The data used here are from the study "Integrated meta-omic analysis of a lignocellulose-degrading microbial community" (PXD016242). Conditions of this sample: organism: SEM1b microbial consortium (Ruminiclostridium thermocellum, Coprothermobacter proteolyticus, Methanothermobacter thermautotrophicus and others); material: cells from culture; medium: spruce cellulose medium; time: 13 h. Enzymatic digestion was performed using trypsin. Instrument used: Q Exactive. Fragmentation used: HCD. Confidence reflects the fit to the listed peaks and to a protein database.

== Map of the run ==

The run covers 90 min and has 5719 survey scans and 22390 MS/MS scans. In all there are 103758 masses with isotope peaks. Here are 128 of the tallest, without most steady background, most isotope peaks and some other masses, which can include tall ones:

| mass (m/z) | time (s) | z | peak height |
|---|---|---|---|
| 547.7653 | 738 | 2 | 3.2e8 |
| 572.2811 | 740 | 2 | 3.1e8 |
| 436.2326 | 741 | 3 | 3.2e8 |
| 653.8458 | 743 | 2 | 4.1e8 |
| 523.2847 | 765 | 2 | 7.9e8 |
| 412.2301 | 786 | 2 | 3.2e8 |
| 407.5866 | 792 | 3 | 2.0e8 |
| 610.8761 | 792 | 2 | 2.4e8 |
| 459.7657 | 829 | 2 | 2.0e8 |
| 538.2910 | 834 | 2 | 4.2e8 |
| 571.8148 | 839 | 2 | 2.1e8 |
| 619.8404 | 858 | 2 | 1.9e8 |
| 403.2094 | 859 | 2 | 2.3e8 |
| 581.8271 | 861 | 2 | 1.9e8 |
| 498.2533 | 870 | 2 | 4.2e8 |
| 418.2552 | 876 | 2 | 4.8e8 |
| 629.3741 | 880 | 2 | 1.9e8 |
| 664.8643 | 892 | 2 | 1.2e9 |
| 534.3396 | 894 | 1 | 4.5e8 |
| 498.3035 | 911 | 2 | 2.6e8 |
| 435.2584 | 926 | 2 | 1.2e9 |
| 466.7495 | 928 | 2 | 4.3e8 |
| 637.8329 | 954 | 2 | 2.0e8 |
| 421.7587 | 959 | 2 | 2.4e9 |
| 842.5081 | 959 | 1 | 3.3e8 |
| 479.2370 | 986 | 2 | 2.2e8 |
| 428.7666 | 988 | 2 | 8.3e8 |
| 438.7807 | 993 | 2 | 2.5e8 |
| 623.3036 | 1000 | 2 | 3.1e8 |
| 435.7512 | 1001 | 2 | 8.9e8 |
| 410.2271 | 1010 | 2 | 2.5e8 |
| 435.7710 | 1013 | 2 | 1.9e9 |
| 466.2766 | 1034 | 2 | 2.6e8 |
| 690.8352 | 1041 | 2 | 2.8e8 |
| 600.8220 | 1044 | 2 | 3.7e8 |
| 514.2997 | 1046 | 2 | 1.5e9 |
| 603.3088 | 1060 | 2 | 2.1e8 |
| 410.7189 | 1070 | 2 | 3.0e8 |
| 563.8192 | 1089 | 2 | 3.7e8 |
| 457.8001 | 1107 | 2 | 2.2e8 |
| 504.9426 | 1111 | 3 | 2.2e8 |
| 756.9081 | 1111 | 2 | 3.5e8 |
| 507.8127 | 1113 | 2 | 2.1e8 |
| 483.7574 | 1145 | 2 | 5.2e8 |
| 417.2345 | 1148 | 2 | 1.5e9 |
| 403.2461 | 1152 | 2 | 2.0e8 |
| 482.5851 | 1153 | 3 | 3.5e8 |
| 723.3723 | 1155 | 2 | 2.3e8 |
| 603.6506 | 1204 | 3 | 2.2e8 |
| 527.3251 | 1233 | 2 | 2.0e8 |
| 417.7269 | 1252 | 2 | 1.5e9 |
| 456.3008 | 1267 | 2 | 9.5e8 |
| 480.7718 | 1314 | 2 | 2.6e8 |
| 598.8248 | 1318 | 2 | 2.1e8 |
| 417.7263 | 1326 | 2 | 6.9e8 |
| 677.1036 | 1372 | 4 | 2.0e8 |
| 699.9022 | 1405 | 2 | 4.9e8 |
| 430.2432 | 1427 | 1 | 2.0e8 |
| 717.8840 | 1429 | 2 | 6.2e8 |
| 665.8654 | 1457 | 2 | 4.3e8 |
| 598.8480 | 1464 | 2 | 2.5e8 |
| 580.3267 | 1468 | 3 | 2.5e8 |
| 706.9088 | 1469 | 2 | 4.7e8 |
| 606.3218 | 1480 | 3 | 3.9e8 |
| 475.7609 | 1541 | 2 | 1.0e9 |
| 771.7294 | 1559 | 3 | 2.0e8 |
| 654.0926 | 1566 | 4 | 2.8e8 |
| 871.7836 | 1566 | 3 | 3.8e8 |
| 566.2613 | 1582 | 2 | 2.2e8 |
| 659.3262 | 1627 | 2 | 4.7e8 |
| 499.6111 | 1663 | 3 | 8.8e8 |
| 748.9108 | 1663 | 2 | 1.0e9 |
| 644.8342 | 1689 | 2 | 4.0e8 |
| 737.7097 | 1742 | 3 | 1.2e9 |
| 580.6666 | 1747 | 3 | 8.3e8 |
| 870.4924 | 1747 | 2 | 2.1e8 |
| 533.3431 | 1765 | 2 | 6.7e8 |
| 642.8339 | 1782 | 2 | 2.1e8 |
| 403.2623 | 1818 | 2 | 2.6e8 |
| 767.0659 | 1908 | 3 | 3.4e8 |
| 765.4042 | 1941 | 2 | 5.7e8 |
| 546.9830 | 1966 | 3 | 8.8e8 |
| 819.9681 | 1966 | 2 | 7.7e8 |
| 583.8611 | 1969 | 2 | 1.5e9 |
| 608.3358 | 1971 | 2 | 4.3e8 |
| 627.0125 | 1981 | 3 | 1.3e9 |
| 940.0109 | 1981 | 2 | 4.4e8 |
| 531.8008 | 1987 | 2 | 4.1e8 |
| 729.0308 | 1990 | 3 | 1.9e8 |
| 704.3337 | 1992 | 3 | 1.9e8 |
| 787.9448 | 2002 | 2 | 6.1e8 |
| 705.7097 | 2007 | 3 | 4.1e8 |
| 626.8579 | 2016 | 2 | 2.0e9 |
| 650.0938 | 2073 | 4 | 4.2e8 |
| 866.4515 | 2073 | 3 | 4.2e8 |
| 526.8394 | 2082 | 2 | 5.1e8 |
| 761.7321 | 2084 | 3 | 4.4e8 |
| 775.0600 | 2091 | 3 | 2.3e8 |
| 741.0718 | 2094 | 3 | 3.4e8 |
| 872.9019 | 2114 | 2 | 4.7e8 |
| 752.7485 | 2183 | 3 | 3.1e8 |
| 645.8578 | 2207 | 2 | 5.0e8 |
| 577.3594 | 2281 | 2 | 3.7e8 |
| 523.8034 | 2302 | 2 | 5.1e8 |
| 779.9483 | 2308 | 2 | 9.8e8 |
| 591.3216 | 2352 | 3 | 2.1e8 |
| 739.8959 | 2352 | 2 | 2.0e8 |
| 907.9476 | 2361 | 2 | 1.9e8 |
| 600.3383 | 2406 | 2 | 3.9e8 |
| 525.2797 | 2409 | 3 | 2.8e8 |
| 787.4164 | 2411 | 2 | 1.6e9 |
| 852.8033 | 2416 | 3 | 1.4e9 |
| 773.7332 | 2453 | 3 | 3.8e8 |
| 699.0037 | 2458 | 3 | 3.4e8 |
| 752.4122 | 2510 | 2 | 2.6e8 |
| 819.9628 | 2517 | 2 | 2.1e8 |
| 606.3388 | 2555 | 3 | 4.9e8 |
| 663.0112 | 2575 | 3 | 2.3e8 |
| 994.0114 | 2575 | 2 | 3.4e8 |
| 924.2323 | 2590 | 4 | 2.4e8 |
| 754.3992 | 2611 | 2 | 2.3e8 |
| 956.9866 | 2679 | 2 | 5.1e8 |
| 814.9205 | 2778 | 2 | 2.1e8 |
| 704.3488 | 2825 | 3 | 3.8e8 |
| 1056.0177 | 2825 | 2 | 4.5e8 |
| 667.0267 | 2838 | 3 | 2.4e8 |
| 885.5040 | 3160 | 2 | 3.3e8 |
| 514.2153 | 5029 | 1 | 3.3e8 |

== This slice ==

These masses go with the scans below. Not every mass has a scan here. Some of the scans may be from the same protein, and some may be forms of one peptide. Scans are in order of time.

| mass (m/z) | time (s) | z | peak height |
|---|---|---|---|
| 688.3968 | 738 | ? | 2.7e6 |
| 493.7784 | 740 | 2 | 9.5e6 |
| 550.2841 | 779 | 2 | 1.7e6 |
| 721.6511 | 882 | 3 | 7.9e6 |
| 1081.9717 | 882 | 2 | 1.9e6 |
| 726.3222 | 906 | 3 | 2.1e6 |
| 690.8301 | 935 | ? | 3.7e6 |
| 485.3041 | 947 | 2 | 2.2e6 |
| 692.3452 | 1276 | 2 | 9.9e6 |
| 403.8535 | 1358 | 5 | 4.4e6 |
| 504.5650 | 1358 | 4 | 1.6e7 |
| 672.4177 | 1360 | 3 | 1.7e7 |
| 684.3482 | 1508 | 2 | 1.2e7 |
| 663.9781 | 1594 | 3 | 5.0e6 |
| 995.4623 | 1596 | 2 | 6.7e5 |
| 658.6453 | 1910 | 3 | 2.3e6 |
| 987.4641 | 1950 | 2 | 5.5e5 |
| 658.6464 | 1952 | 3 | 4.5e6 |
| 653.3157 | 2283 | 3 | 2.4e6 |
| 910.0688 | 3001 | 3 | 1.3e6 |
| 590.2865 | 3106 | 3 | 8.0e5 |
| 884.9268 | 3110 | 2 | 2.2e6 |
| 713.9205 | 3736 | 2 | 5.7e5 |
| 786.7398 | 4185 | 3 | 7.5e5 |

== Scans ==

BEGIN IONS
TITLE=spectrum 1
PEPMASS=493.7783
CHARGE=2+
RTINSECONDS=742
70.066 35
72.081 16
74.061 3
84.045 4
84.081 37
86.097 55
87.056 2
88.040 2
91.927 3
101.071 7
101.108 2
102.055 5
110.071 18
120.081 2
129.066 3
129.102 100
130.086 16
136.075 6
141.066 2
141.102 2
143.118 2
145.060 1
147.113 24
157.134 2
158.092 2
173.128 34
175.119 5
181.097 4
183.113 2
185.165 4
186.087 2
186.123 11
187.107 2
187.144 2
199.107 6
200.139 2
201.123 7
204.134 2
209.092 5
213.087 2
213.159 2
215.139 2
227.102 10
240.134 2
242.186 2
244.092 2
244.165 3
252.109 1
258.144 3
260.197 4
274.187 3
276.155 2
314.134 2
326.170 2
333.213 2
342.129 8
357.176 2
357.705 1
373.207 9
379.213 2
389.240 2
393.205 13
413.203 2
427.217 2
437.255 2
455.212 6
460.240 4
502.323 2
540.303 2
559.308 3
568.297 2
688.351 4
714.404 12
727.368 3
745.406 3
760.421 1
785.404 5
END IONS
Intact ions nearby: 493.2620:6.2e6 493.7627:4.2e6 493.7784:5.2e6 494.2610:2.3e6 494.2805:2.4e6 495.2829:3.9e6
Assignment: SGKPDELLK, probability 99%
Protein: Transketolase central region (Cthe_2705, A3DIX5, Acetivibrio thermocellus)
Annotated peaks: 147.113 = y1+ +K; 260.197 = y2+ +L; 502.323 = y4+ +EL; 714.404 = y6+ +PD; 357.705 = y6++; 145.060 = b2+ +SG; 727.368 = b7+; 129.102 = y1-H2O+; 130.086 = y1-NH3+; 242.186 = y2-H2O+; 342.129 = internal PDE; 455.212 = internal PDEL; 568.297 = internal PDELL; 70.066 = immonium P; 84.045 = immonium E-H2O; 84.081 = immonium K-NH3; 86.097 = immonium L/I; 88.040 = immonium D; 101.108 = immonium K; 102.055 = immonium E

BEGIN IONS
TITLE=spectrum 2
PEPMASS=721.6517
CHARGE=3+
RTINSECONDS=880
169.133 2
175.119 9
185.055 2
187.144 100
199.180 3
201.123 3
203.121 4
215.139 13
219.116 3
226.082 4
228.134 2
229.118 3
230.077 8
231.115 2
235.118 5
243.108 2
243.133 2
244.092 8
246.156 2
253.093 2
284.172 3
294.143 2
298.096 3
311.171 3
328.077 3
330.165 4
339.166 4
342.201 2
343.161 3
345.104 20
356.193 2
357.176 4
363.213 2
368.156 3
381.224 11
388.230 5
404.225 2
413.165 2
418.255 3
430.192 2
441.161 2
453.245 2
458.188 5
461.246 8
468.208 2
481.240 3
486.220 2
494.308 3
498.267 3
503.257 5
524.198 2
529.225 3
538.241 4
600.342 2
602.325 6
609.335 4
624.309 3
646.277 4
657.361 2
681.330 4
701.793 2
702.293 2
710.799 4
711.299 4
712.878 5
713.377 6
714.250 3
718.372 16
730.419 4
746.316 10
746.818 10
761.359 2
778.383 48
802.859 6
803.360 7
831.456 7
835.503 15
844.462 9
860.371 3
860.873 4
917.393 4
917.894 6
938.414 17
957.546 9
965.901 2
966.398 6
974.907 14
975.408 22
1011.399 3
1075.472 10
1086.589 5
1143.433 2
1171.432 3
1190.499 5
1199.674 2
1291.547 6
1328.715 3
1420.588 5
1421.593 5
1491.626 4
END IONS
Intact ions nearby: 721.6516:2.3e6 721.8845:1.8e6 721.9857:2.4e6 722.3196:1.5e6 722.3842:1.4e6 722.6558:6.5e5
Assignment: TIDNDLAETDHC(+57.02)PGYGSAAR, probability 99%
Protein: Pyrophosphate--fructose 6-phosphate 1-phosphotransferase (pfp, L7VQ55, Thermoclostridium stercorarium)
Annotated peaks: 175.119 = y1+ +R; 246.156 = y2+ +A; 404.225 = y4+ +SA; 461.246 = y5+ +G; 624.309 = y6+ +Y; 681.330 = y7+ +G; 778.383 = y8+ +P; 938.414 = y9+ +C(+57.02); 1075.472 = y10+ +H; 538.241 = y10++; 1190.499 = y11+ +D; 1291.547 = y12+ +T; 646.277 = y12++; 1420.588 = y13+ +E; 710.799 = y13++; 1491.626 = y14+ +A; 746.316 = y14++; 802.859 = y15++ +L; 860.371 = y16++ +D; 917.393 = y17++ +N; 974.907 = y18++ +D; 215.139 = b2+ +TI; 330.165 = b3+ +D; 761.359 = y8-NH3+; 701.793 = y13-H2O++; 965.901 = y18-H2O++; 966.398 = y18-NH3++; 187.144 = a2+; 201.123 = internal ID-CO; 229.118 = internal ID; 230.077 = internal DN; 253.093 = internal DH; 298.096 = internal HC(+57.02); 343.161 = internal IDN; 345.104 = internal DND; 458.188 = internal IDND; 702.293 = y13-H2O++ 13C; 711.299 = y13++ 13C; 746.818 = y14++ 13C; 803.360 = y15++ 13C; 860.873 = y16++ 13C; 917.894 = y17++ 13C; 975.408 = y18++ 13C; 1421.593 = y13+ 13C

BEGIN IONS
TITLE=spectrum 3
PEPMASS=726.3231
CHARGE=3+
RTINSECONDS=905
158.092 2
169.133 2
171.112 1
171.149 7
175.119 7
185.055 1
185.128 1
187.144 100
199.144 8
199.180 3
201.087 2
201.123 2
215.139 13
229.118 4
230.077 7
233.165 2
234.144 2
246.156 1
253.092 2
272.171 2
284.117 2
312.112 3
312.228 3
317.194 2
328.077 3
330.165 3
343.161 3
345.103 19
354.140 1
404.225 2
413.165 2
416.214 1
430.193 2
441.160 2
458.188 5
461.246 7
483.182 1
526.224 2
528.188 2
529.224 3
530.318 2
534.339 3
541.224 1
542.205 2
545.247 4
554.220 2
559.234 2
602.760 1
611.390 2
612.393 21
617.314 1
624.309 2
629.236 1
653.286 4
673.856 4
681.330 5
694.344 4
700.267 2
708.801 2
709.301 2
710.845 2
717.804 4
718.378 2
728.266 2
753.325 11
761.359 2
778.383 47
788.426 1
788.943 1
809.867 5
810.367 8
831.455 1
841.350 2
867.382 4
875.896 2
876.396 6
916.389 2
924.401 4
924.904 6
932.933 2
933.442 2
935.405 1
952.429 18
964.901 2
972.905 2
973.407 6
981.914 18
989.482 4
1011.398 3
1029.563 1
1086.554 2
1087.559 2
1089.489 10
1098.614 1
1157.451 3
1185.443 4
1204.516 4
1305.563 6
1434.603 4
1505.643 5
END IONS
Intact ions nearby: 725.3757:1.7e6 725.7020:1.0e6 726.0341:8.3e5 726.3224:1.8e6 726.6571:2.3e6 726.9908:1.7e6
Against scan 2, this peptide measures about 14.01 Da heavier. Recurring here: that scan's b3+, y1+, y2+, y4+, y5+, y6+, y7+ and y8+. Moved by the same mass, divided by the ion's charge: scan 2's y9+ to 952.429, y10+ to 1089.489, y10++ to 545.247, y11+ to 1204.516, y12+ to 1305.563.
Assignment: TIDNDLAETDHC(+71.04)PGYGSAAR, probability 90%
Protein: Pyrophosphate--fructose 6-phosphate 1-phosphotransferase (pfp, L7VQ55, Thermoclostridium stercorarium)
Annotated peaks: 175.119 = y1+ +R; 246.156 = y2+ +A; 317.194 = y3+ +A; 404.225 = y4+ +S; 461.246 = y5+ +G; 624.309 = y6+ +Y; 681.330 = y7+ +G; 778.383 = y8+ +P; 952.429 = y9+ +C(+71.04); 1089.489 = y10+ +H; 545.247 = y10++; 1204.516 = y11+ +D; 602.760 = y11++; 1305.563 = y12+ +T; 653.286 = y12++; 1434.603 = y13+ +E; 717.804 = y13++; 1505.643 = y14+ +A; 753.325 = y14++; 809.867 = y15++ +L; 867.382 = y16++ +D; 924.401 = y17++ +N; 981.914 = y18++ +D; 215.139 = b2+ +TI; 330.165 = b3+ +D; 559.234 = b5+ +ND; 158.092 = y1-NH3+; 761.359 = y8-NH3+; 935.405 = y9-NH3+; 708.801 = y13-H2O++; 972.905 = y18-H2O++; 973.407 = y18-NH3++; 541.224 = b5-H2O+; 542.205 = b5-NH3+; 187.144 = a2+; 185.128 = internal LA; 201.087 = internal AE; 201.123 = internal ID-CO; 229.118 = internal ID; 230.077 = internal DN; 253.092 = internal DH; 284.117 = internal HC(+71.04)-CO; 312.112 = internal HC(+71.04); 343.161 = internal IDN; 345.103 = internal DND; 354.140 = internal TDH; 458.188 = internal IDND; 483.182 = internal ETDH; 528.188 = internal TDHC(+71.04); 709.301 = y13-H2O++ 13C; 810.367 = y15++ 13C; 924.904 = y17++ 13C

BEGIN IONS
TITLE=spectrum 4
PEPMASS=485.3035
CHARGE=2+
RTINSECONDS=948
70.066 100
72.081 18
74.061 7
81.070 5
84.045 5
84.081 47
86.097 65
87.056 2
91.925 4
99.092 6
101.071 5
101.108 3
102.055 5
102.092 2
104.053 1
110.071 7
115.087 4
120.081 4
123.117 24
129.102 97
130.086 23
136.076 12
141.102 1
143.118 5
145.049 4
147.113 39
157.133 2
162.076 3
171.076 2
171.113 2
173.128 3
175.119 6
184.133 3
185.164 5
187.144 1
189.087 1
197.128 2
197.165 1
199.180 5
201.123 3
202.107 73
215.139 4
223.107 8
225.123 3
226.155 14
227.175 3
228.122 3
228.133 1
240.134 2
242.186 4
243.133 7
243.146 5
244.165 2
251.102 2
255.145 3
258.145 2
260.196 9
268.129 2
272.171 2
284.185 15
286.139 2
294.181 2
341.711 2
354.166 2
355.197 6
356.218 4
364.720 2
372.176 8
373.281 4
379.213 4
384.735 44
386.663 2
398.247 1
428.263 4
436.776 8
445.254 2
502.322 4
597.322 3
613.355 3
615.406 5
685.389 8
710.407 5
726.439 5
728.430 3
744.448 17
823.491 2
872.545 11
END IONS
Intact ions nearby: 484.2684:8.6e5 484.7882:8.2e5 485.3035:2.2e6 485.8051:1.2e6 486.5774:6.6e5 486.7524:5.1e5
Assignment: PKELELLK, probability 99%
Protein: Pyrophosphate--fructose 6-phosphate 1-phosphotransferase (pfp, L7VQ55, Thermoclostridium stercorarium)
Annotated peaks: 147.113 = y1+ +K; 260.196 = y2+ +L; 373.281 = y3+ +L; 502.322 = y4+ +E; 615.406 = y5+ +L; 744.448 = y6+ +E; 872.545 = y7+ +K; 436.776 = y7++; 226.155 = b2+ +PK; 355.197 = b3+ +E; 597.322 = b5+ +LE; 710.407 = b6+ +L; 823.491 = b7+ +L; 129.102 = y1-H2O+; 130.086 = y1-NH3+; 242.186 = y2-H2O+; 726.439 = y6-H2O+; 428.263 = y7-NH3++; 354.166 = internal ELE-H2O; 356.218 = internal LEL; 372.176 = internal ELE; 70.066 = immonium P; 84.045 = immonium E-H2O; 84.081 = immonium K-NH3; 86.097 = immonium L/I; 101.108 = immonium K; 102.055 = immonium E

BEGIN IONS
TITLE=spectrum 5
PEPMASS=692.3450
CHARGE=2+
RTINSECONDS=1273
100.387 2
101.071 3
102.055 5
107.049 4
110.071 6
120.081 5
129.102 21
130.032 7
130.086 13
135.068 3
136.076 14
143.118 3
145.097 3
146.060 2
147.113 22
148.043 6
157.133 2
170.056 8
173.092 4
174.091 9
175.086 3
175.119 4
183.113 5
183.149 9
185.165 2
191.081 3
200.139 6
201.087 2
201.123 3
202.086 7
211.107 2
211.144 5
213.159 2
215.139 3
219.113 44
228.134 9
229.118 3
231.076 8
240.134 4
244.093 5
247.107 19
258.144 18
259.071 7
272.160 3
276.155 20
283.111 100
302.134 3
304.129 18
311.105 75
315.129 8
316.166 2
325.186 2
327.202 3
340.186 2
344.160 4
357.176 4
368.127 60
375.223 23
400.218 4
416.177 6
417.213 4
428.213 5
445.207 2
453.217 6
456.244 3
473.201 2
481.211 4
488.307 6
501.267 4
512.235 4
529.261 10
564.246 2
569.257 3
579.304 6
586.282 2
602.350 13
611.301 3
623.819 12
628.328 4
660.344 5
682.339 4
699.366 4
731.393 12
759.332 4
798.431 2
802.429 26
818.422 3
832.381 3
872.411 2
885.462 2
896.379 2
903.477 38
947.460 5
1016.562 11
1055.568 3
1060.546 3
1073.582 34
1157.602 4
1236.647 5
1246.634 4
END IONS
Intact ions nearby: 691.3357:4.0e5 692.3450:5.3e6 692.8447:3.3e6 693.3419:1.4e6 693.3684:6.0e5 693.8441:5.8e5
Assignment: M(+15.99)YGLTAENIVEK, probability 99%
Protein: Transketolase central region (Cthe_2705, A3DIX5, Acetivibrio thermocellus)
Annotated peaks: 147.113 = y1+ +K; 276.155 = y2+ +E; 375.223 = y3+ +V; 488.307 = y4+ +I; 602.350 = y5+ +N; 731.393 = y6+ +E; 802.429 = y7+ +A; 903.477 = y8+ +T; 1016.562 = y9+ +L; 1073.582 = y10+ +G; 1236.647 = y11+ +Y; 311.105 = b2+ +M(+15.99)Y; 368.127 = b3+ +G; 481.211 = b4+ +L; 896.379 = b8+; 129.102 = y1-H2O+; 130.086 = y1-NH3+; 258.144 = y2-H2O+; 885.462 = y8-H2O+; 1055.568 = y10-H2O+; 247.107 = b2-CH4SO+; 304.129 = b3-CH4SO+; 417.213 = b4-CH4SO+; 564.246 = b5-H2O+; 832.381 = b8-CH4SO+; 283.111 = a2+; 453.217 = a4+; 660.344 = p-CH4SO++; 145.097 = internal TA-CO; 173.092 = internal TA; 185.165 = internal IV-CO; 200.139 = internal NI-CO; 201.087 = internal AE; 201.123 = internal VE-CO; 211.107 = internal VE-H2O; 213.159 = internal IV; 215.139 = internal LT; 228.134 = internal NI; 229.118 = internal VE; 244.093 = internal EN; 272.160 = internal GLT; 302.134 = internal TAE; 315.129 = internal AEN; 327.202 = internal NIV; 357.176 = internal ENI; 416.177 = internal TAEN; 428.213 = internal AENI; 456.244 = internal ENIV; 102.055 = immonium E; 136.076 = immonium Y

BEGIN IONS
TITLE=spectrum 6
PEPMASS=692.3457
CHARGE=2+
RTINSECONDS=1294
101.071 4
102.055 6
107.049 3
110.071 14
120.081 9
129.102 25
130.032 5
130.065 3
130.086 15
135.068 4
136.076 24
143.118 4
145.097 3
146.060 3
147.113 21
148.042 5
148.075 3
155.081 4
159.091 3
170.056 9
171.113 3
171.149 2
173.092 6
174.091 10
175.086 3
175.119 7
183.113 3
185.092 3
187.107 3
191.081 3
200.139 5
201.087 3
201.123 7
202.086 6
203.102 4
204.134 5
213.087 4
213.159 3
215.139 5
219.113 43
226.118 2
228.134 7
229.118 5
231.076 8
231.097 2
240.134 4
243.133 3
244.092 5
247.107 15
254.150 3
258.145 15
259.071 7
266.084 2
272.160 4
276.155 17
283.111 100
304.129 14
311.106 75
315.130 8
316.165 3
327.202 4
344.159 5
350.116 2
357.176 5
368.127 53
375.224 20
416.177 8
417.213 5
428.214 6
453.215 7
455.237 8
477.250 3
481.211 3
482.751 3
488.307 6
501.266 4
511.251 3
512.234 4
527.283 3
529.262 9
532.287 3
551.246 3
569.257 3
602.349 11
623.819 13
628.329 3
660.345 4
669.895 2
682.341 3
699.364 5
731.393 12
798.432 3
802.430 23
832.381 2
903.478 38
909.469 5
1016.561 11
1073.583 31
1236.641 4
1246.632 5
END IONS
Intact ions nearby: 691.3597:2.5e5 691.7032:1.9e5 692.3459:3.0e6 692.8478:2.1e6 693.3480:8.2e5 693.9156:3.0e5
Same precursor as scan 5 and at about the same time. Shared peaks include that scan's y4+, y5+, y6+, y7+, y8+, y9+, y10+ and y11+.
Assignment: M(+15.99)YGLTAENIVEK, probability 99%
Protein: Transketolase central region (Cthe_2705, A3DIX5, Acetivibrio thermocellus)
Annotated peaks: 147.113 = y1+ +K; 276.155 = y2+ +E; 375.224 = y3+ +V; 488.307 = y4+ +I; 602.349 = y5+ +N; 731.393 = y6+ +E; 802.430 = y7+ +A; 903.478 = y8+ +T; 1016.561 = y9+ +L; 1073.583 = y10+ +G; 1236.641 = y11+ +Y; 311.106 = b2+ +M(+15.99)Y; 368.127 = b3+ +G; 481.211 = b4+ +L; 129.102 = y1-H2O+; 130.086 = y1-NH3+; 258.145 = y2-H2O+; 247.107 = b2-CH4SO+; 304.129 = b3-CH4SO+; 350.116 = b3-H2O+; 417.213 = b4-CH4SO+; 832.381 = b8-CH4SO+; 283.111 = a2+; 453.215 = a4+; 660.345 = p-CH4SO++; 143.118 = internal GL-CO; 145.097 = internal TA-CO; 155.081 = internal TA-H2O; 171.113 = internal GL; 173.092 = internal TA; 200.139 = internal NI-CO; 201.087 = internal AE; 201.123 = internal VE-CO; 213.159 = internal IV; 215.139 = internal LT; 228.134 = internal NI; 229.118 = internal VE; 244.092 = internal EN; 254.150 = internal GLT-H2O; 272.160 = internal GLT; 315.130 = internal AEN; 327.202 = internal NIV; 357.176 = internal ENI; 416.177 = internal TAEN; 428.214 = internal AENI; 102.055 = immonium E; 136.076 = immonium Y

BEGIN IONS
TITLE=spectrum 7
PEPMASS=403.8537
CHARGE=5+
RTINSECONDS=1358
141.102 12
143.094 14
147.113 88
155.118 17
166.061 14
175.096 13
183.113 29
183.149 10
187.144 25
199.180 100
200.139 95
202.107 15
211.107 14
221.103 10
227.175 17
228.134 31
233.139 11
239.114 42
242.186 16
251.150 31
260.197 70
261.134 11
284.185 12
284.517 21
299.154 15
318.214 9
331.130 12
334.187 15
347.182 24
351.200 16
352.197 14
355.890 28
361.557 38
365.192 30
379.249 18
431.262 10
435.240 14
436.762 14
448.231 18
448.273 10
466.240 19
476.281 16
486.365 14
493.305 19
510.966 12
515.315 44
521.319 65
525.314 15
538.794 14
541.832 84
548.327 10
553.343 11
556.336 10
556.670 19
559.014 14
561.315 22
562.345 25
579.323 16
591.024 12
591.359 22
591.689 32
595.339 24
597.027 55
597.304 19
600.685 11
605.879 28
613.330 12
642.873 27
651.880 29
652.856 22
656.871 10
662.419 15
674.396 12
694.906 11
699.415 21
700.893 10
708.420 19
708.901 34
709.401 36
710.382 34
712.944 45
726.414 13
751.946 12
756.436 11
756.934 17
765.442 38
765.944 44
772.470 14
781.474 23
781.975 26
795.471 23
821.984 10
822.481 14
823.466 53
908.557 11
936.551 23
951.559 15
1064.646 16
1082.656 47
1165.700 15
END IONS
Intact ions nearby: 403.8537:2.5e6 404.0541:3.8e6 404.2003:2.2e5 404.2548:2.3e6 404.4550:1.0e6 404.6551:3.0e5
Assignment: LINIHTIKPIDRDIIIK, probability 99%
Protein: Transketolase central region (Cthe_2705, A3DIX5, Acetivibrio thermocellus)
Annotated peaks: 147.113 = y1+ +K; 260.197 = y2+ +I; 187.144 = y3++ +I; 486.365 = y4+ +I; 379.249 = y6++ +RD; 436.762 = y7++ +D; 493.305 = y8++ +I; 1082.656 = y9+ +P; 541.832 = y9++; 361.557 = y9+++; 605.879 = y10++ +K; 662.419 = y11++ +I; 712.944 = y12++ +T; 781.474 = y13++ +H; 521.319 = y13+++; 559.014 = y14+++ +I; 597.027 = y15+++ +N; 227.175 = b2+ +LI; 591.359 = b5+ +NIH; 765.442 = b13++; 821.984 = b14++ +I; 548.327 = b14+++; 242.186 = y2-H2O+; 1064.646 = y9-H2O+; 772.470 = y13-H2O++; 674.396 = b6-H2O+; 699.415 = b12-NH3++; 756.436 = b13-H2O++; 756.934 = b13-NH3++; 199.180 = a2+; 334.187 = internal IHT-H2O; 352.197 = internal IHT; 365.192 = internal NIH; 466.240 = internal NIHT; 710.382 = internal PIDRDI; 765.944 = b13++ 13C; 781.975 = y13++ 13C; 822.481 = b14++ 13C

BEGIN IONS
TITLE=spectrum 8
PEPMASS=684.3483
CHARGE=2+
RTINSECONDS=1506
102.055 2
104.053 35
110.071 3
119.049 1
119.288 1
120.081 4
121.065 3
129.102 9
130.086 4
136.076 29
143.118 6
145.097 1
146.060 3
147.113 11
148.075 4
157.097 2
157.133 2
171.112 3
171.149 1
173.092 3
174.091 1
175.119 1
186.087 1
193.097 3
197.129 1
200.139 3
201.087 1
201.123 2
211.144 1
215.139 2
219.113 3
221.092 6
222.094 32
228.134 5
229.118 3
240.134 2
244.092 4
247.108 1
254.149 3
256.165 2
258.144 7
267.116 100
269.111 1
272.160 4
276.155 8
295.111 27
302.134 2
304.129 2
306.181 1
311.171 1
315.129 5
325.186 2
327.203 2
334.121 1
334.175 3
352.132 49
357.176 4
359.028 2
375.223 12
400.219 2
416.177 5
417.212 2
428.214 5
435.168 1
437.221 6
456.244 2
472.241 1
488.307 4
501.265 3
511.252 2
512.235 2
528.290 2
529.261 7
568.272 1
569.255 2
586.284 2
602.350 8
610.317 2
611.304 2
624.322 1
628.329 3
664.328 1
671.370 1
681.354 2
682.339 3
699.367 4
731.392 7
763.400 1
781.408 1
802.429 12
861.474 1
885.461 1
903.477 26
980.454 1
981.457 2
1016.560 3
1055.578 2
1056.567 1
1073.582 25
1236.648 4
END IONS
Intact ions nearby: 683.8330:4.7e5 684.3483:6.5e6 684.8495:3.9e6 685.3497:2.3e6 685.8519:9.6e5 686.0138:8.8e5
Relative to scan 5, the neutral mass is about 15.99 Da lighter. Recurring here: scan 5's y4+, y5+, y6+, y7+, y8+, y9+, y10+ and y11+. Shifted by that mass: that scan's b2+ to 295.111, b3+ to 352.132.
Assignment: MYGLTAENIVEK, probability 99%
Protein: Transketolase central region (Cthe_2705, A3DIX5, Acetivibrio thermocellus)
Annotated peaks: 147.113 = y1+ +K; 276.155 = y2+ +E; 375.223 = y3+ +V; 488.307 = y4+ +I; 602.350 = y5+ +N; 731.392 = y6+ +E; 802.429 = y7+ +A; 903.477 = y8+ +T; 1016.560 = y9+ +L; 1073.582 = y10+ +G; 1236.648 = y11+ +Y; 295.111 = b2+ +MY; 352.132 = b3+ +G; 129.102 = y1-H2O+; 130.086 = y1-NH3+; 258.144 = y2-H2O+; 885.461 = y8-H2O+; 1055.578 = y10-H2O+; 528.290 = y10-H2O++; 610.317 = y11-NH3++; 334.121 = b3-H2O+; 267.116 = a2+; 143.118 = internal GL-CO; 145.097 = internal TA-CO; 171.112 = internal GL; 173.092 = internal TA; 193.097 = internal YG-CO; 197.129 = internal LT-H2O; 200.139 = internal NI-CO; 201.087 = internal AE; 201.123 = internal VE-CO; 215.139 = internal LT; 221.092 = internal YG; 228.134 = internal NI; 229.118 = internal VE; 244.092 = internal EN; 254.149 = internal GLT-H2O; 272.160 = internal GLT; 302.134 = internal TAE; 315.129 = internal AEN; 327.203 = internal NIV; 334.175 = internal YGL; 357.176 = internal ENI; 416.177 = internal TAEN; 428.214 = internal AENI; 456.244 = internal ENIV; 102.055 = immonium E; 104.053 = immonium M; 136.076 = immonium Y

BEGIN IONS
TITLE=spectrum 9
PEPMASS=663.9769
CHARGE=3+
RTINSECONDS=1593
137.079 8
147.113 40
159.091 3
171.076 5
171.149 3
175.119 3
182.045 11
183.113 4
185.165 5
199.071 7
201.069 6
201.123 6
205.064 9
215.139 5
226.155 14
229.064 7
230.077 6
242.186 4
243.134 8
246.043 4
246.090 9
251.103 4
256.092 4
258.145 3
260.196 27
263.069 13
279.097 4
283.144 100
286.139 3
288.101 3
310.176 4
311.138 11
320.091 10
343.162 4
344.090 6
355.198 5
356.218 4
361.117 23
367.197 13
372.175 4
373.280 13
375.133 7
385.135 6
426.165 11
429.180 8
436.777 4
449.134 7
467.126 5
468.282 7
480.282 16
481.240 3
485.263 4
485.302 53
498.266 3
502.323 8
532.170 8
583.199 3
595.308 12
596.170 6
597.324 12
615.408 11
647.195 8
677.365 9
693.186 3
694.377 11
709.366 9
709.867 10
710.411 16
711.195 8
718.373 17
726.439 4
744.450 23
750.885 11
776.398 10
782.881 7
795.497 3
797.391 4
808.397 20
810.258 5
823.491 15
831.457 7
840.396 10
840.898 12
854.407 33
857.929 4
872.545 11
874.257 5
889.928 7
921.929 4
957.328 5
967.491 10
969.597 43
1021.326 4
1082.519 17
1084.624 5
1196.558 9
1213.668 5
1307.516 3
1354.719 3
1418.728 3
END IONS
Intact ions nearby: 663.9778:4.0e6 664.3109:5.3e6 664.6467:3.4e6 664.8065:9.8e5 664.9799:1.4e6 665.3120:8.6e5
Against scan 4, this peptide measures about 1020.32 Da heavier. Recurring here: scan 4's y1+, y2+, y3+, y4+, y5+, y6+, y7+ and y7++.
Assignment: FYDM(+15.99)GM(+15.99)EDPKELELLK, probability 99%
Protein: Pyrophosphate--fructose 6-phosphate 1-phosphotransferase (pfp, L7VQ55, Thermoclostridium stercorarium)
Annotated peaks: 147.113 = y1+ +K; 260.196 = y2+ +L; 373.280 = y3+ +L; 502.323 = y4+ +E; 615.408 = y5+ +L; 744.450 = y6+ +E; 872.545 = y7+ +K; 436.777 = y7++; 969.597 = y8+ +P; 485.302 = y8++; 1084.624 = y9+ +D; 1213.668 = y10+ +E; 709.366 = y12++ +GM(+15.99); 782.881 = y13++ +M(+15.99); 840.396 = y14++ +D; 921.929 = y15++ +Y; 311.138 = b2+ +FY; 426.165 = b3+ +D; 1021.326 = b8+; 242.186 = y2-H2O+; 726.439 = y6-H2O+; 677.365 = y12-CH4SO++; 750.885 = y13-CH4SO++; 808.397 = y14-CH4SO++; 889.928 = y15-CH4SO++; 957.328 = b8-CH4SO+; 283.144 = a2+; 320.091 = internal DM(+15.99)G; 355.198 = internal PKE; 356.218 = internal LEL; 372.175 = internal ELE; 449.134 = internal GM(+15.99)ED; 467.126 = internal DM(+15.99)GM(+15.99); 468.282 = internal PKEL; 485.263 = internal ELEL; 597.324 = internal PKELE; 710.411 = internal PKELEL; 709.867 = y12++ 13C; 840.898 = y14++ 13C

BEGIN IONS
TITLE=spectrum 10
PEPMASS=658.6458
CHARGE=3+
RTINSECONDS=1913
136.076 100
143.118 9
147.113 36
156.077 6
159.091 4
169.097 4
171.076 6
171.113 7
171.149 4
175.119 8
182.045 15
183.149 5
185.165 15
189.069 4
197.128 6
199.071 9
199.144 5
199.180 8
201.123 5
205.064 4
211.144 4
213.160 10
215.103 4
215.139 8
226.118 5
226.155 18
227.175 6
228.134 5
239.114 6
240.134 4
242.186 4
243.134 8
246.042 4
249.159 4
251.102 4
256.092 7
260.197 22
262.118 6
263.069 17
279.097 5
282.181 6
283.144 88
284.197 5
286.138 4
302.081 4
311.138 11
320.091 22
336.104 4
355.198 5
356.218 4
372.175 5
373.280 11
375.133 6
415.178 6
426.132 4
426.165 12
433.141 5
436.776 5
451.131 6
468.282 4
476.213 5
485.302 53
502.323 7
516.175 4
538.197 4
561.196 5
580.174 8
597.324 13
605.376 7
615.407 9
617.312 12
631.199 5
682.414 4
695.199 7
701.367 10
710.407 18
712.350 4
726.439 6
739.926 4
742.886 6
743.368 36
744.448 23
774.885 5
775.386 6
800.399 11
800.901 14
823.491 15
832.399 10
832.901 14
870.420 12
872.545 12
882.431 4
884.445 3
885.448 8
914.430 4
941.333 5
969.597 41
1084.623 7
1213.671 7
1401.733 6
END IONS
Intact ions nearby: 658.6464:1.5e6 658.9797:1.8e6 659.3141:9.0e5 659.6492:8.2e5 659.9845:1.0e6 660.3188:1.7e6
Relative to scan 9, this peptide measures about 15.99 Da lighter. The peaks in common include that scan's y5+, y6+, y7+, y7++, y8+, y8++, y9+ and y10+. Shifted by that mass, divided by the ion's charge: that scan's y12++ to 701.367, y13++ to 774.885, y14++ to 832.399.
Assignment: FYDM(+15.99)GMEDPKELELLK, probability 98%
Protein: Pyrophosphate--fructose 6-phosphate 1-phosphotransferase (pfp, L7VQ55, Thermoclostridium stercorarium)
Annotated peaks: 147.113 = y1+ +K; 260.197 = y2+ +L; 373.280 = y3+ +L; 502.323 = y4+ +E; 615.407 = y5+ +L; 744.448 = y6+ +E; 872.545 = y7+ +K; 436.776 = y7++; 969.597 = y8+ +P; 485.302 = y8++; 1084.623 = y9+ +D; 1213.671 = y10+ +E; 1401.733 = y12+ +GM; 701.367 = y12++; 774.885 = y13++ +M(+15.99); 832.399 = y14++ +D; 311.138 = b2+ +FY; 426.165 = b3+ +D; 242.186 = y2-H2O+; 726.439 = y6-H2O+; 742.886 = y13-CH4SO++; 800.399 = y14-CH4SO++; 941.333 = b8-CH4SO+; 283.144 = a2+; 189.069 = internal GM; 199.180 = internal LL-CO; 205.064 = internal M(+15.99)G; 215.139 = internal EL-CO; 226.155 = internal PK; 227.175 = internal LL; 243.134 = internal EL; 251.102 = internal YD-CO; 263.069 = internal DM(+15.99); 279.097 = internal YD; 320.091 = internal DM(+15.99)G; 336.104 = internal M(+15.99)GM; 355.198 = internal PKE; 356.218 = internal LEL; 372.175 = internal ELE; 426.132 = internal YDM(+15.99); 433.141 = internal GMED; 451.131 = internal DM(+15.99)GM; 468.282 = internal PKEL; 597.324 = internal PKELE; 710.407 = internal PKELEL; 136.076 = immonium Y; 775.386 = y13++ 13C; 800.901 = y14-CH4SO++ 13C; 832.901 = y14++ 13C

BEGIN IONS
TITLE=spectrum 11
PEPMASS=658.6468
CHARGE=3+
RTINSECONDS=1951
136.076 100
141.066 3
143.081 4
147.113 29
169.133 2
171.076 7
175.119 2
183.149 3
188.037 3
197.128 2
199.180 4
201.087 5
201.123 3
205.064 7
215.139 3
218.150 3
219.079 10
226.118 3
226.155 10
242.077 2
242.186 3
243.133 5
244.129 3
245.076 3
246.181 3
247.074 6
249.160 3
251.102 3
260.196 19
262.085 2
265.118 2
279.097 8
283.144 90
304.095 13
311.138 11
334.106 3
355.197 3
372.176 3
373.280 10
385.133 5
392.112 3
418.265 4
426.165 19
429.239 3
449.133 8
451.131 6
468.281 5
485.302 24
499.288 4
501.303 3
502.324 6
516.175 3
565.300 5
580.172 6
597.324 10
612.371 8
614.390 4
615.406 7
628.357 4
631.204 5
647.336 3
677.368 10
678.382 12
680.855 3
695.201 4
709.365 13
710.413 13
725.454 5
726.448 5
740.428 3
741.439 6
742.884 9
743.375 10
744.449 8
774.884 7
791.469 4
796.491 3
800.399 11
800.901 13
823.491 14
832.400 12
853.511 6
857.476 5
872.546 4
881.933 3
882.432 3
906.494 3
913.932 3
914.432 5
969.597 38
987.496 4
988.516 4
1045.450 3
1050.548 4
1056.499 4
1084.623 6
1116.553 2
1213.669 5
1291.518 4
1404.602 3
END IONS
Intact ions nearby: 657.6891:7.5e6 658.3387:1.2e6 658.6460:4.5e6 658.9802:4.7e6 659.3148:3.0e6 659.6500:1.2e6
The same precursor as scan 10. A modification may sit on another residue here, which would move the fragments between the two sites. The peaks in common include that scan's y6+, y7+, y8+, y8++, y9+, y10+, y13++ and y14++.
Assignment: FYDMGM(+15.99)EDPKELELLK, probability 99%
Protein: Pyrophosphate--fructose 6-phosphate 1-phosphotransferase (pfp, L7VQ55, Thermoclostridium stercorarium)
Annotated peaks: 147.113 = y1+ +K; 260.196 = y2+ +L; 373.280 = y3+ +L; 502.324 = y4+ +E; 615.406 = y5+ +L; 744.449 = y6+ +E; 872.546 = y7+ +K; 969.597 = y8+ +P; 485.302 = y8++; 1084.623 = y9+ +D; 1213.669 = y10+ +E; 680.855 = y11++ +M(+15.99); 709.365 = y12++ +G; 774.884 = y13++ +M; 832.400 = y14++ +D; 913.932 = y15++ +Y; 311.138 = b2+ +FY; 426.165 = b3+ +D; 242.186 = y2-H2O+; 677.368 = y12-CH4SO++; 742.884 = y13-CH4SO++; 800.399 = y14-CH4SO++; 881.933 = y15-CH4SO++; 283.144 = a2+; 205.064 = internal GM(+15.99); 215.139 = internal EL-CO; 219.079 = internal DM-CO; 226.155 = internal PK; 243.133 = internal EL; 245.076 = internal ED; 247.074 = internal DM; 251.102 = internal YD-CO; 279.097 = internal YD; 304.095 = internal DMG; 334.106 = internal GM(+15.99)E; 355.197 = internal PKE; 372.176 = internal ELE; 392.112 = internal M(+15.99)ED; 449.133 = internal GM(+15.99)ED; 451.131 = internal DMGM(+15.99); 468.281 = internal PKEL; 597.324 = internal PKELE; 136.076 = immonium Y; 800.901 = y14-CH4SO++ 13C; 882.432 = y15-CH4SO++ 13C; 914.432 = y15++ 13C

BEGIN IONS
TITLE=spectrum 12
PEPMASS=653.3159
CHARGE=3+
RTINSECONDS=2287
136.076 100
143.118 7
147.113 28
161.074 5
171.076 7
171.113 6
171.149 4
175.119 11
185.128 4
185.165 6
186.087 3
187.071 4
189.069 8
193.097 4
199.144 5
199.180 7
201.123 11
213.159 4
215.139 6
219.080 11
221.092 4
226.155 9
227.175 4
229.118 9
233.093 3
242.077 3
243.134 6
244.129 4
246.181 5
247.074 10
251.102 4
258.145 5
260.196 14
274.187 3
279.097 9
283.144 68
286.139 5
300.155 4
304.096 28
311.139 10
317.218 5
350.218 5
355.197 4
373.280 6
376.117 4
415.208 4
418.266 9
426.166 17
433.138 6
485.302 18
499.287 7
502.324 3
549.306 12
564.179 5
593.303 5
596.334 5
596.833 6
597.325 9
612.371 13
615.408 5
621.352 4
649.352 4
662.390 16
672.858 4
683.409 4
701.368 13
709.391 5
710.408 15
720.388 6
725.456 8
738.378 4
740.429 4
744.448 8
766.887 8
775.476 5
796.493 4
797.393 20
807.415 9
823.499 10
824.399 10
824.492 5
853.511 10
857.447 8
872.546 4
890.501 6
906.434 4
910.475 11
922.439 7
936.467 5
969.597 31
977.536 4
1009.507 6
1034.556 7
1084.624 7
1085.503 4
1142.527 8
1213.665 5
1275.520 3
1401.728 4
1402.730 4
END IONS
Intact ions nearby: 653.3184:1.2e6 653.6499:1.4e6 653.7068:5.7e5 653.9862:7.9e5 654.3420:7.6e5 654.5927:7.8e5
Relative to scan 10, this peptide measures about 15.99 Da lighter. Recurring here: that scan's y6+, y7+, y8+, y8++, y9+, y10+, y12+ and y12++. Moved by the same mass, divided by the ion's charge: scan 10's y13++ to 766.887, y14++ to 824.399.
Assignment: FYDMGMEDPKELELLK, probability 99%
Protein: Pyrophosphate--fructose 6-phosphate 1-phosphotransferase (pfp, L7VQ55, Thermoclostridium stercorarium)
Annotated peaks: 147.113 = y1+ +K; 260.196 = y2+ +L; 373.280 = y3+ +L; 502.324 = y4+ +E; 615.408 = y5+ +L; 744.448 = y6+ +E; 872.546 = y7+ +K; 969.597 = y8+ +P; 485.302 = y8++; 1084.624 = y9+ +D; 1213.665 = y10+ +E; 672.858 = y11++ +M; 1401.728 = y12+ +G; 701.368 = y12++; 766.887 = y13++ +M; 824.399 = y14++ +D; 311.139 = b2+ +FY; 426.166 = b3+ +D; 283.144 = a2+; 161.074 = internal MG-CO; 189.069 = internal MG; 199.180 = internal LL-CO; 215.139 = internal EL-CO; 219.080 = internal DM-CO; 226.155 = internal PK; 227.175 = internal LL; 243.134 = internal EL; 247.074 = internal DM; 251.102 = internal YD-CO; 258.145 = internal KE; 279.097 = internal YD; 304.096 = internal DMG; 355.197 = internal PKE; 376.117 = internal MED; 433.138 = internal GMED; 597.325 = internal PKELE; 710.408 = internal PKELEL; 136.076 = immonium Y; 1402.730 = y12+ 13C
Likely co-fragmented peptide: VIHENFGIVEGLM(+15.99)TTVHATTATQK (4+), giving 213.159 = b2+; 350.218 = b3+; 593.303 = b5+; 649.352 = y6+; 720.388 = y7+; 797.393 = b7+; 857.447 = y8+; 910.475 = b8+

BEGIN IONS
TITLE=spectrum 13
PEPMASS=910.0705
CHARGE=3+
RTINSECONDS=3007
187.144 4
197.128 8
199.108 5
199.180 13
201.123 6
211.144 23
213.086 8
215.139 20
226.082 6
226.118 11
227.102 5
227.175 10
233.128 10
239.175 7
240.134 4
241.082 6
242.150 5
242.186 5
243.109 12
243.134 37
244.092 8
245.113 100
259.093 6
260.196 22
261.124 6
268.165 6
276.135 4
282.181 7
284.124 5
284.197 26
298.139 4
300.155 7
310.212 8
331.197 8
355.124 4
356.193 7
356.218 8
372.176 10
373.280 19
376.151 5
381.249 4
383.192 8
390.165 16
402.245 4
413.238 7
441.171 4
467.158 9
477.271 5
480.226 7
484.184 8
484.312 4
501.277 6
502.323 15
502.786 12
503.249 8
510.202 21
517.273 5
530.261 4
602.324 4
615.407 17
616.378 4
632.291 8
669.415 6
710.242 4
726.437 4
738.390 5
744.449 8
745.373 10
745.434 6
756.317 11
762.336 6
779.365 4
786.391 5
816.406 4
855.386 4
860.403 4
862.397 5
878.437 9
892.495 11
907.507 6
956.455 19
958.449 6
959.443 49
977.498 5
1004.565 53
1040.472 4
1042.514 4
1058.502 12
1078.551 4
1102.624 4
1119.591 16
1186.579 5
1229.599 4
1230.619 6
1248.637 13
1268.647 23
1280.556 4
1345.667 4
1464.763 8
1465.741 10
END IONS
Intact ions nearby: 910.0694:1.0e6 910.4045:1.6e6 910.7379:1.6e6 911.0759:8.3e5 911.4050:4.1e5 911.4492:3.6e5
Assignment: unassigned

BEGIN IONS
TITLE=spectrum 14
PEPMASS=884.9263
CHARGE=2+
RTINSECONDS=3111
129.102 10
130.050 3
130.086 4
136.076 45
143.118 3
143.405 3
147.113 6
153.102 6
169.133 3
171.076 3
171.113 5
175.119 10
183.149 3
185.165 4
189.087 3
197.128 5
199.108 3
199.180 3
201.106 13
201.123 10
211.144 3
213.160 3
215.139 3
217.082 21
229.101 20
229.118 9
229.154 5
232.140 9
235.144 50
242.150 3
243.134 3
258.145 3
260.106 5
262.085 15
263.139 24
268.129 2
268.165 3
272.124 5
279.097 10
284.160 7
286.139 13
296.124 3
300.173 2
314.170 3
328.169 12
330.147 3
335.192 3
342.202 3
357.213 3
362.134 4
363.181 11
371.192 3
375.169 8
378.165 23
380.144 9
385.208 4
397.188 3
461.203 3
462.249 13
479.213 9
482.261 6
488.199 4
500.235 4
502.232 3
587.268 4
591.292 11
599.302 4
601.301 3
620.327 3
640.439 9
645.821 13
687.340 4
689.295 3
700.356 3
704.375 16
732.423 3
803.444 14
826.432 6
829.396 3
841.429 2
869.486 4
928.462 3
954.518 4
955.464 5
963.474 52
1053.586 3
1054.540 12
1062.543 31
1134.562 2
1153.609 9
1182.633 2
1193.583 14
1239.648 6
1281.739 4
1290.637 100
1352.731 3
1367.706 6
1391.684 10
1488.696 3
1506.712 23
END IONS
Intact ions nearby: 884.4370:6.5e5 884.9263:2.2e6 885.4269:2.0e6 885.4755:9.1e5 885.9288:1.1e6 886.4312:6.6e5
Assignment: VYDTPMVC(+57.02)VLEVMGR, probability 99%
Protein: Pyrophosphate--fructose 6-phosphate 1-phosphotransferase (pfp, L7VQ55, Thermoclostridium stercorarium)
Annotated peaks: 175.119 = y1+ +R; 232.140 = y2+ +G; 363.181 = y3+ +M; 462.249 = y4+ +V; 591.292 = y5+ +E; 704.375 = y6+ +L; 803.444 = y7+ +V; 963.474 = y8+ +C(+57.02); 1062.543 = y9+ +V; 1193.583 = y10+ +M; 1290.637 = y11+ +P; 645.821 = y11++; 1391.684 = y12+ +T; 1506.712 = y13+ +D; 263.139 = b2+ +VY; 378.165 = b3+ +D; 479.213 = b4+ +T; 1488.696 = y13-H2O+; 461.203 = b4-H2O+; 689.295 = b6-H2O+; 235.144 = a2+; 171.113 = internal TP-CO; 185.165 = internal VL-CO; 189.087 = internal DT-CO; 199.108 = internal TP; 201.106 = internal PM-CO; 201.123 = internal EV-CO; 213.160 = internal VL; 215.139 = internal LE-CO; 217.082 = internal DT; 229.101 = internal PM; 229.118 = internal EV; 243.134 = internal LE; 260.106 = internal VC(+57.02); 279.097 = internal YD; 328.169 = internal PMV; 330.147 = internal TPM; 342.202 = internal VLE; 362.134 = internal YDT-H2O; 380.144 = internal YDT; 488.199 = internal PMVC(+57.02); 502.232 = internal C(+57.02)VLE; 587.268 = internal PMVC(+57.02)V; 700.356 = internal PMVC(+57.02)VL; 136.076 = immonium Y

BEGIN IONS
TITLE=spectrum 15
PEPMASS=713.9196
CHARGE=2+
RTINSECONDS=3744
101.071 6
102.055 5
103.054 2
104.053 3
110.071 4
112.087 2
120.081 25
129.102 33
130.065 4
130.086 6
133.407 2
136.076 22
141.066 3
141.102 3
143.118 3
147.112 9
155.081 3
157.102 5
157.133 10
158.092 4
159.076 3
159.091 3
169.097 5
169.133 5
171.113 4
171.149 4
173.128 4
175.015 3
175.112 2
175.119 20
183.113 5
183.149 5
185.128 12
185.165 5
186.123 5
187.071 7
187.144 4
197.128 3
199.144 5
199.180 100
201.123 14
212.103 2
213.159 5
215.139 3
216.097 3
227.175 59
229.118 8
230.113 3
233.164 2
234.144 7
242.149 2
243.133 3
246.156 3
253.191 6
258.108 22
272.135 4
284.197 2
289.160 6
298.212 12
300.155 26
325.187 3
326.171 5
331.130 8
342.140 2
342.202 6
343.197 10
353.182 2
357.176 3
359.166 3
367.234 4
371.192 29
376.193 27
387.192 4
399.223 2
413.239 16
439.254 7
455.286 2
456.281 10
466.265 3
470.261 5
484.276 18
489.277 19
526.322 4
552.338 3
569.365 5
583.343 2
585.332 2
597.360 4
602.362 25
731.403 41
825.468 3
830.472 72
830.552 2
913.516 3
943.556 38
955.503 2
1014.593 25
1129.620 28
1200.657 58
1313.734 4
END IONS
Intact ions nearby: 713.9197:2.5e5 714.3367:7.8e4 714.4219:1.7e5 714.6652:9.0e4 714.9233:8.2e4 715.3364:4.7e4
Assignment: unidentified

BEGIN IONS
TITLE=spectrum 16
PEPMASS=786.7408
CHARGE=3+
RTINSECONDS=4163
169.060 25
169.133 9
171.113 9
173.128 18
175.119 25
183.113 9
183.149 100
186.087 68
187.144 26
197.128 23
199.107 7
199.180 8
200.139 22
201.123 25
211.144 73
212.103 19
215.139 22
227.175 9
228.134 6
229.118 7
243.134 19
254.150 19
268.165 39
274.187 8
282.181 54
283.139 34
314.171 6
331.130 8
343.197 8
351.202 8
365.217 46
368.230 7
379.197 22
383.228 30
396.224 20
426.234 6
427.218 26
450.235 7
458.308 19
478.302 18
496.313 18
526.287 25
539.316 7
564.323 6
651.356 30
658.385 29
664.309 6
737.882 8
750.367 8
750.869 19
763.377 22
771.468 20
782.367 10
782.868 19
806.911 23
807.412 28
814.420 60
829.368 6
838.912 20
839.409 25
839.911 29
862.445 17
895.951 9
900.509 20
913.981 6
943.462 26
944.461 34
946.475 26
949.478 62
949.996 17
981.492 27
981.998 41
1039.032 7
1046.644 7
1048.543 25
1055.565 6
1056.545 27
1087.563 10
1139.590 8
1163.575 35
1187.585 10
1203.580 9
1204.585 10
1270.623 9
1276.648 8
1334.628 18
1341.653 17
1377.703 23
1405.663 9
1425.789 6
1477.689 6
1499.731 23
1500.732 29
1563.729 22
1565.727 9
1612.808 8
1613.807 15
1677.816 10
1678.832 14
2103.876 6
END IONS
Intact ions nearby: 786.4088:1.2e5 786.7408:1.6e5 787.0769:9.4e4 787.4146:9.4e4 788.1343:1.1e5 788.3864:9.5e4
Assignment: no confident match

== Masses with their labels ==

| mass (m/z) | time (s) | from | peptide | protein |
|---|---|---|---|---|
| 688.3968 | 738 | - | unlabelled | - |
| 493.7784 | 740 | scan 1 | SGKPDELLK | Transketolase central region (A3DIX5) |
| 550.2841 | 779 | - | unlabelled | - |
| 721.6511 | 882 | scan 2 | TIDNDLAETDHC(+57.02)PGYGSAAR | pfp |
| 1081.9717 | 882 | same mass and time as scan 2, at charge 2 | TIDNDLAETDHC(+57.02)PGYGSAAR | pfp |
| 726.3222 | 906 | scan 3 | TIDNDLAETDHC(+71.04)PGYGSAAR | pfp |
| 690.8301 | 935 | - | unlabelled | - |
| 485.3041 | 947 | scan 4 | PKELELLK | pfp |
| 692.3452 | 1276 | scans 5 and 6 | M(+15.99)YGLTAENIVEK | Transketolase central region (A3DIX5) |
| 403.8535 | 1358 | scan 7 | LINIHTIKPIDRDIIIK | Transketolase central region (A3DIX5) |
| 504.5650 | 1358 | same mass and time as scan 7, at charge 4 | LINIHTIKPIDRDIIIK | Transketolase central region (A3DIX5) |
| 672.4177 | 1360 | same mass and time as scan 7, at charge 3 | LINIHTIKPIDRDIIIK | Transketolase central region (A3DIX5) |
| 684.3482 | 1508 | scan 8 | MYGLTAENIVEK | Transketolase central region (A3DIX5) |
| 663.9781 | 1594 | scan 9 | FYDM(+15.99)GM(+15.99)EDPKELELLK | pfp |
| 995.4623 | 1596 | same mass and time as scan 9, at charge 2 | FYDM(+15.99)GM(+15.99)EDPKELELLK | pfp |
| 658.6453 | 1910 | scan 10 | FYDM(+15.99)GMEDPKELELLK | pfp |
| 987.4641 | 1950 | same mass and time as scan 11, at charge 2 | FYDMGM(+15.99)EDPKELELLK | pfp |
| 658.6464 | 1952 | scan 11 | FYDMGM(+15.99)EDPKELELLK | pfp |
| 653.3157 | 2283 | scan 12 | FYDMGMEDPKELELLK | pfp |
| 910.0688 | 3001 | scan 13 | unlabelled | - |
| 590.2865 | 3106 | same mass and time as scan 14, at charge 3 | VYDTPMVC(+57.02)VLEVMGR | pfp |
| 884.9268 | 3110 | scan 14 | VYDTPMVC(+57.02)VLEVMGR | pfp |
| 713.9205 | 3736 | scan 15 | unlabelled | - |
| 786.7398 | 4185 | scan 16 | unlabelled | - |

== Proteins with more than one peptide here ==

- Scans 1, 5, 6, 7 and 8: 3 peptides of Transketolase central region (Cthe_2705, A3DIX5, Acetivibrio thermocellus). These scans cover residues 219-235 and 283-303 of its 311 residues.
- Scans 2, 3, 4, 9, 10, 11, 12 and 14: 4 peptides of Pyrophosphate--fructose 6-phosphate 1-phosphotransferase (pfp, L7VQ55, Thermoclostridium stercorarium). These scans cover residues 55-70, 143-162 and 177-191 of its 416 residues.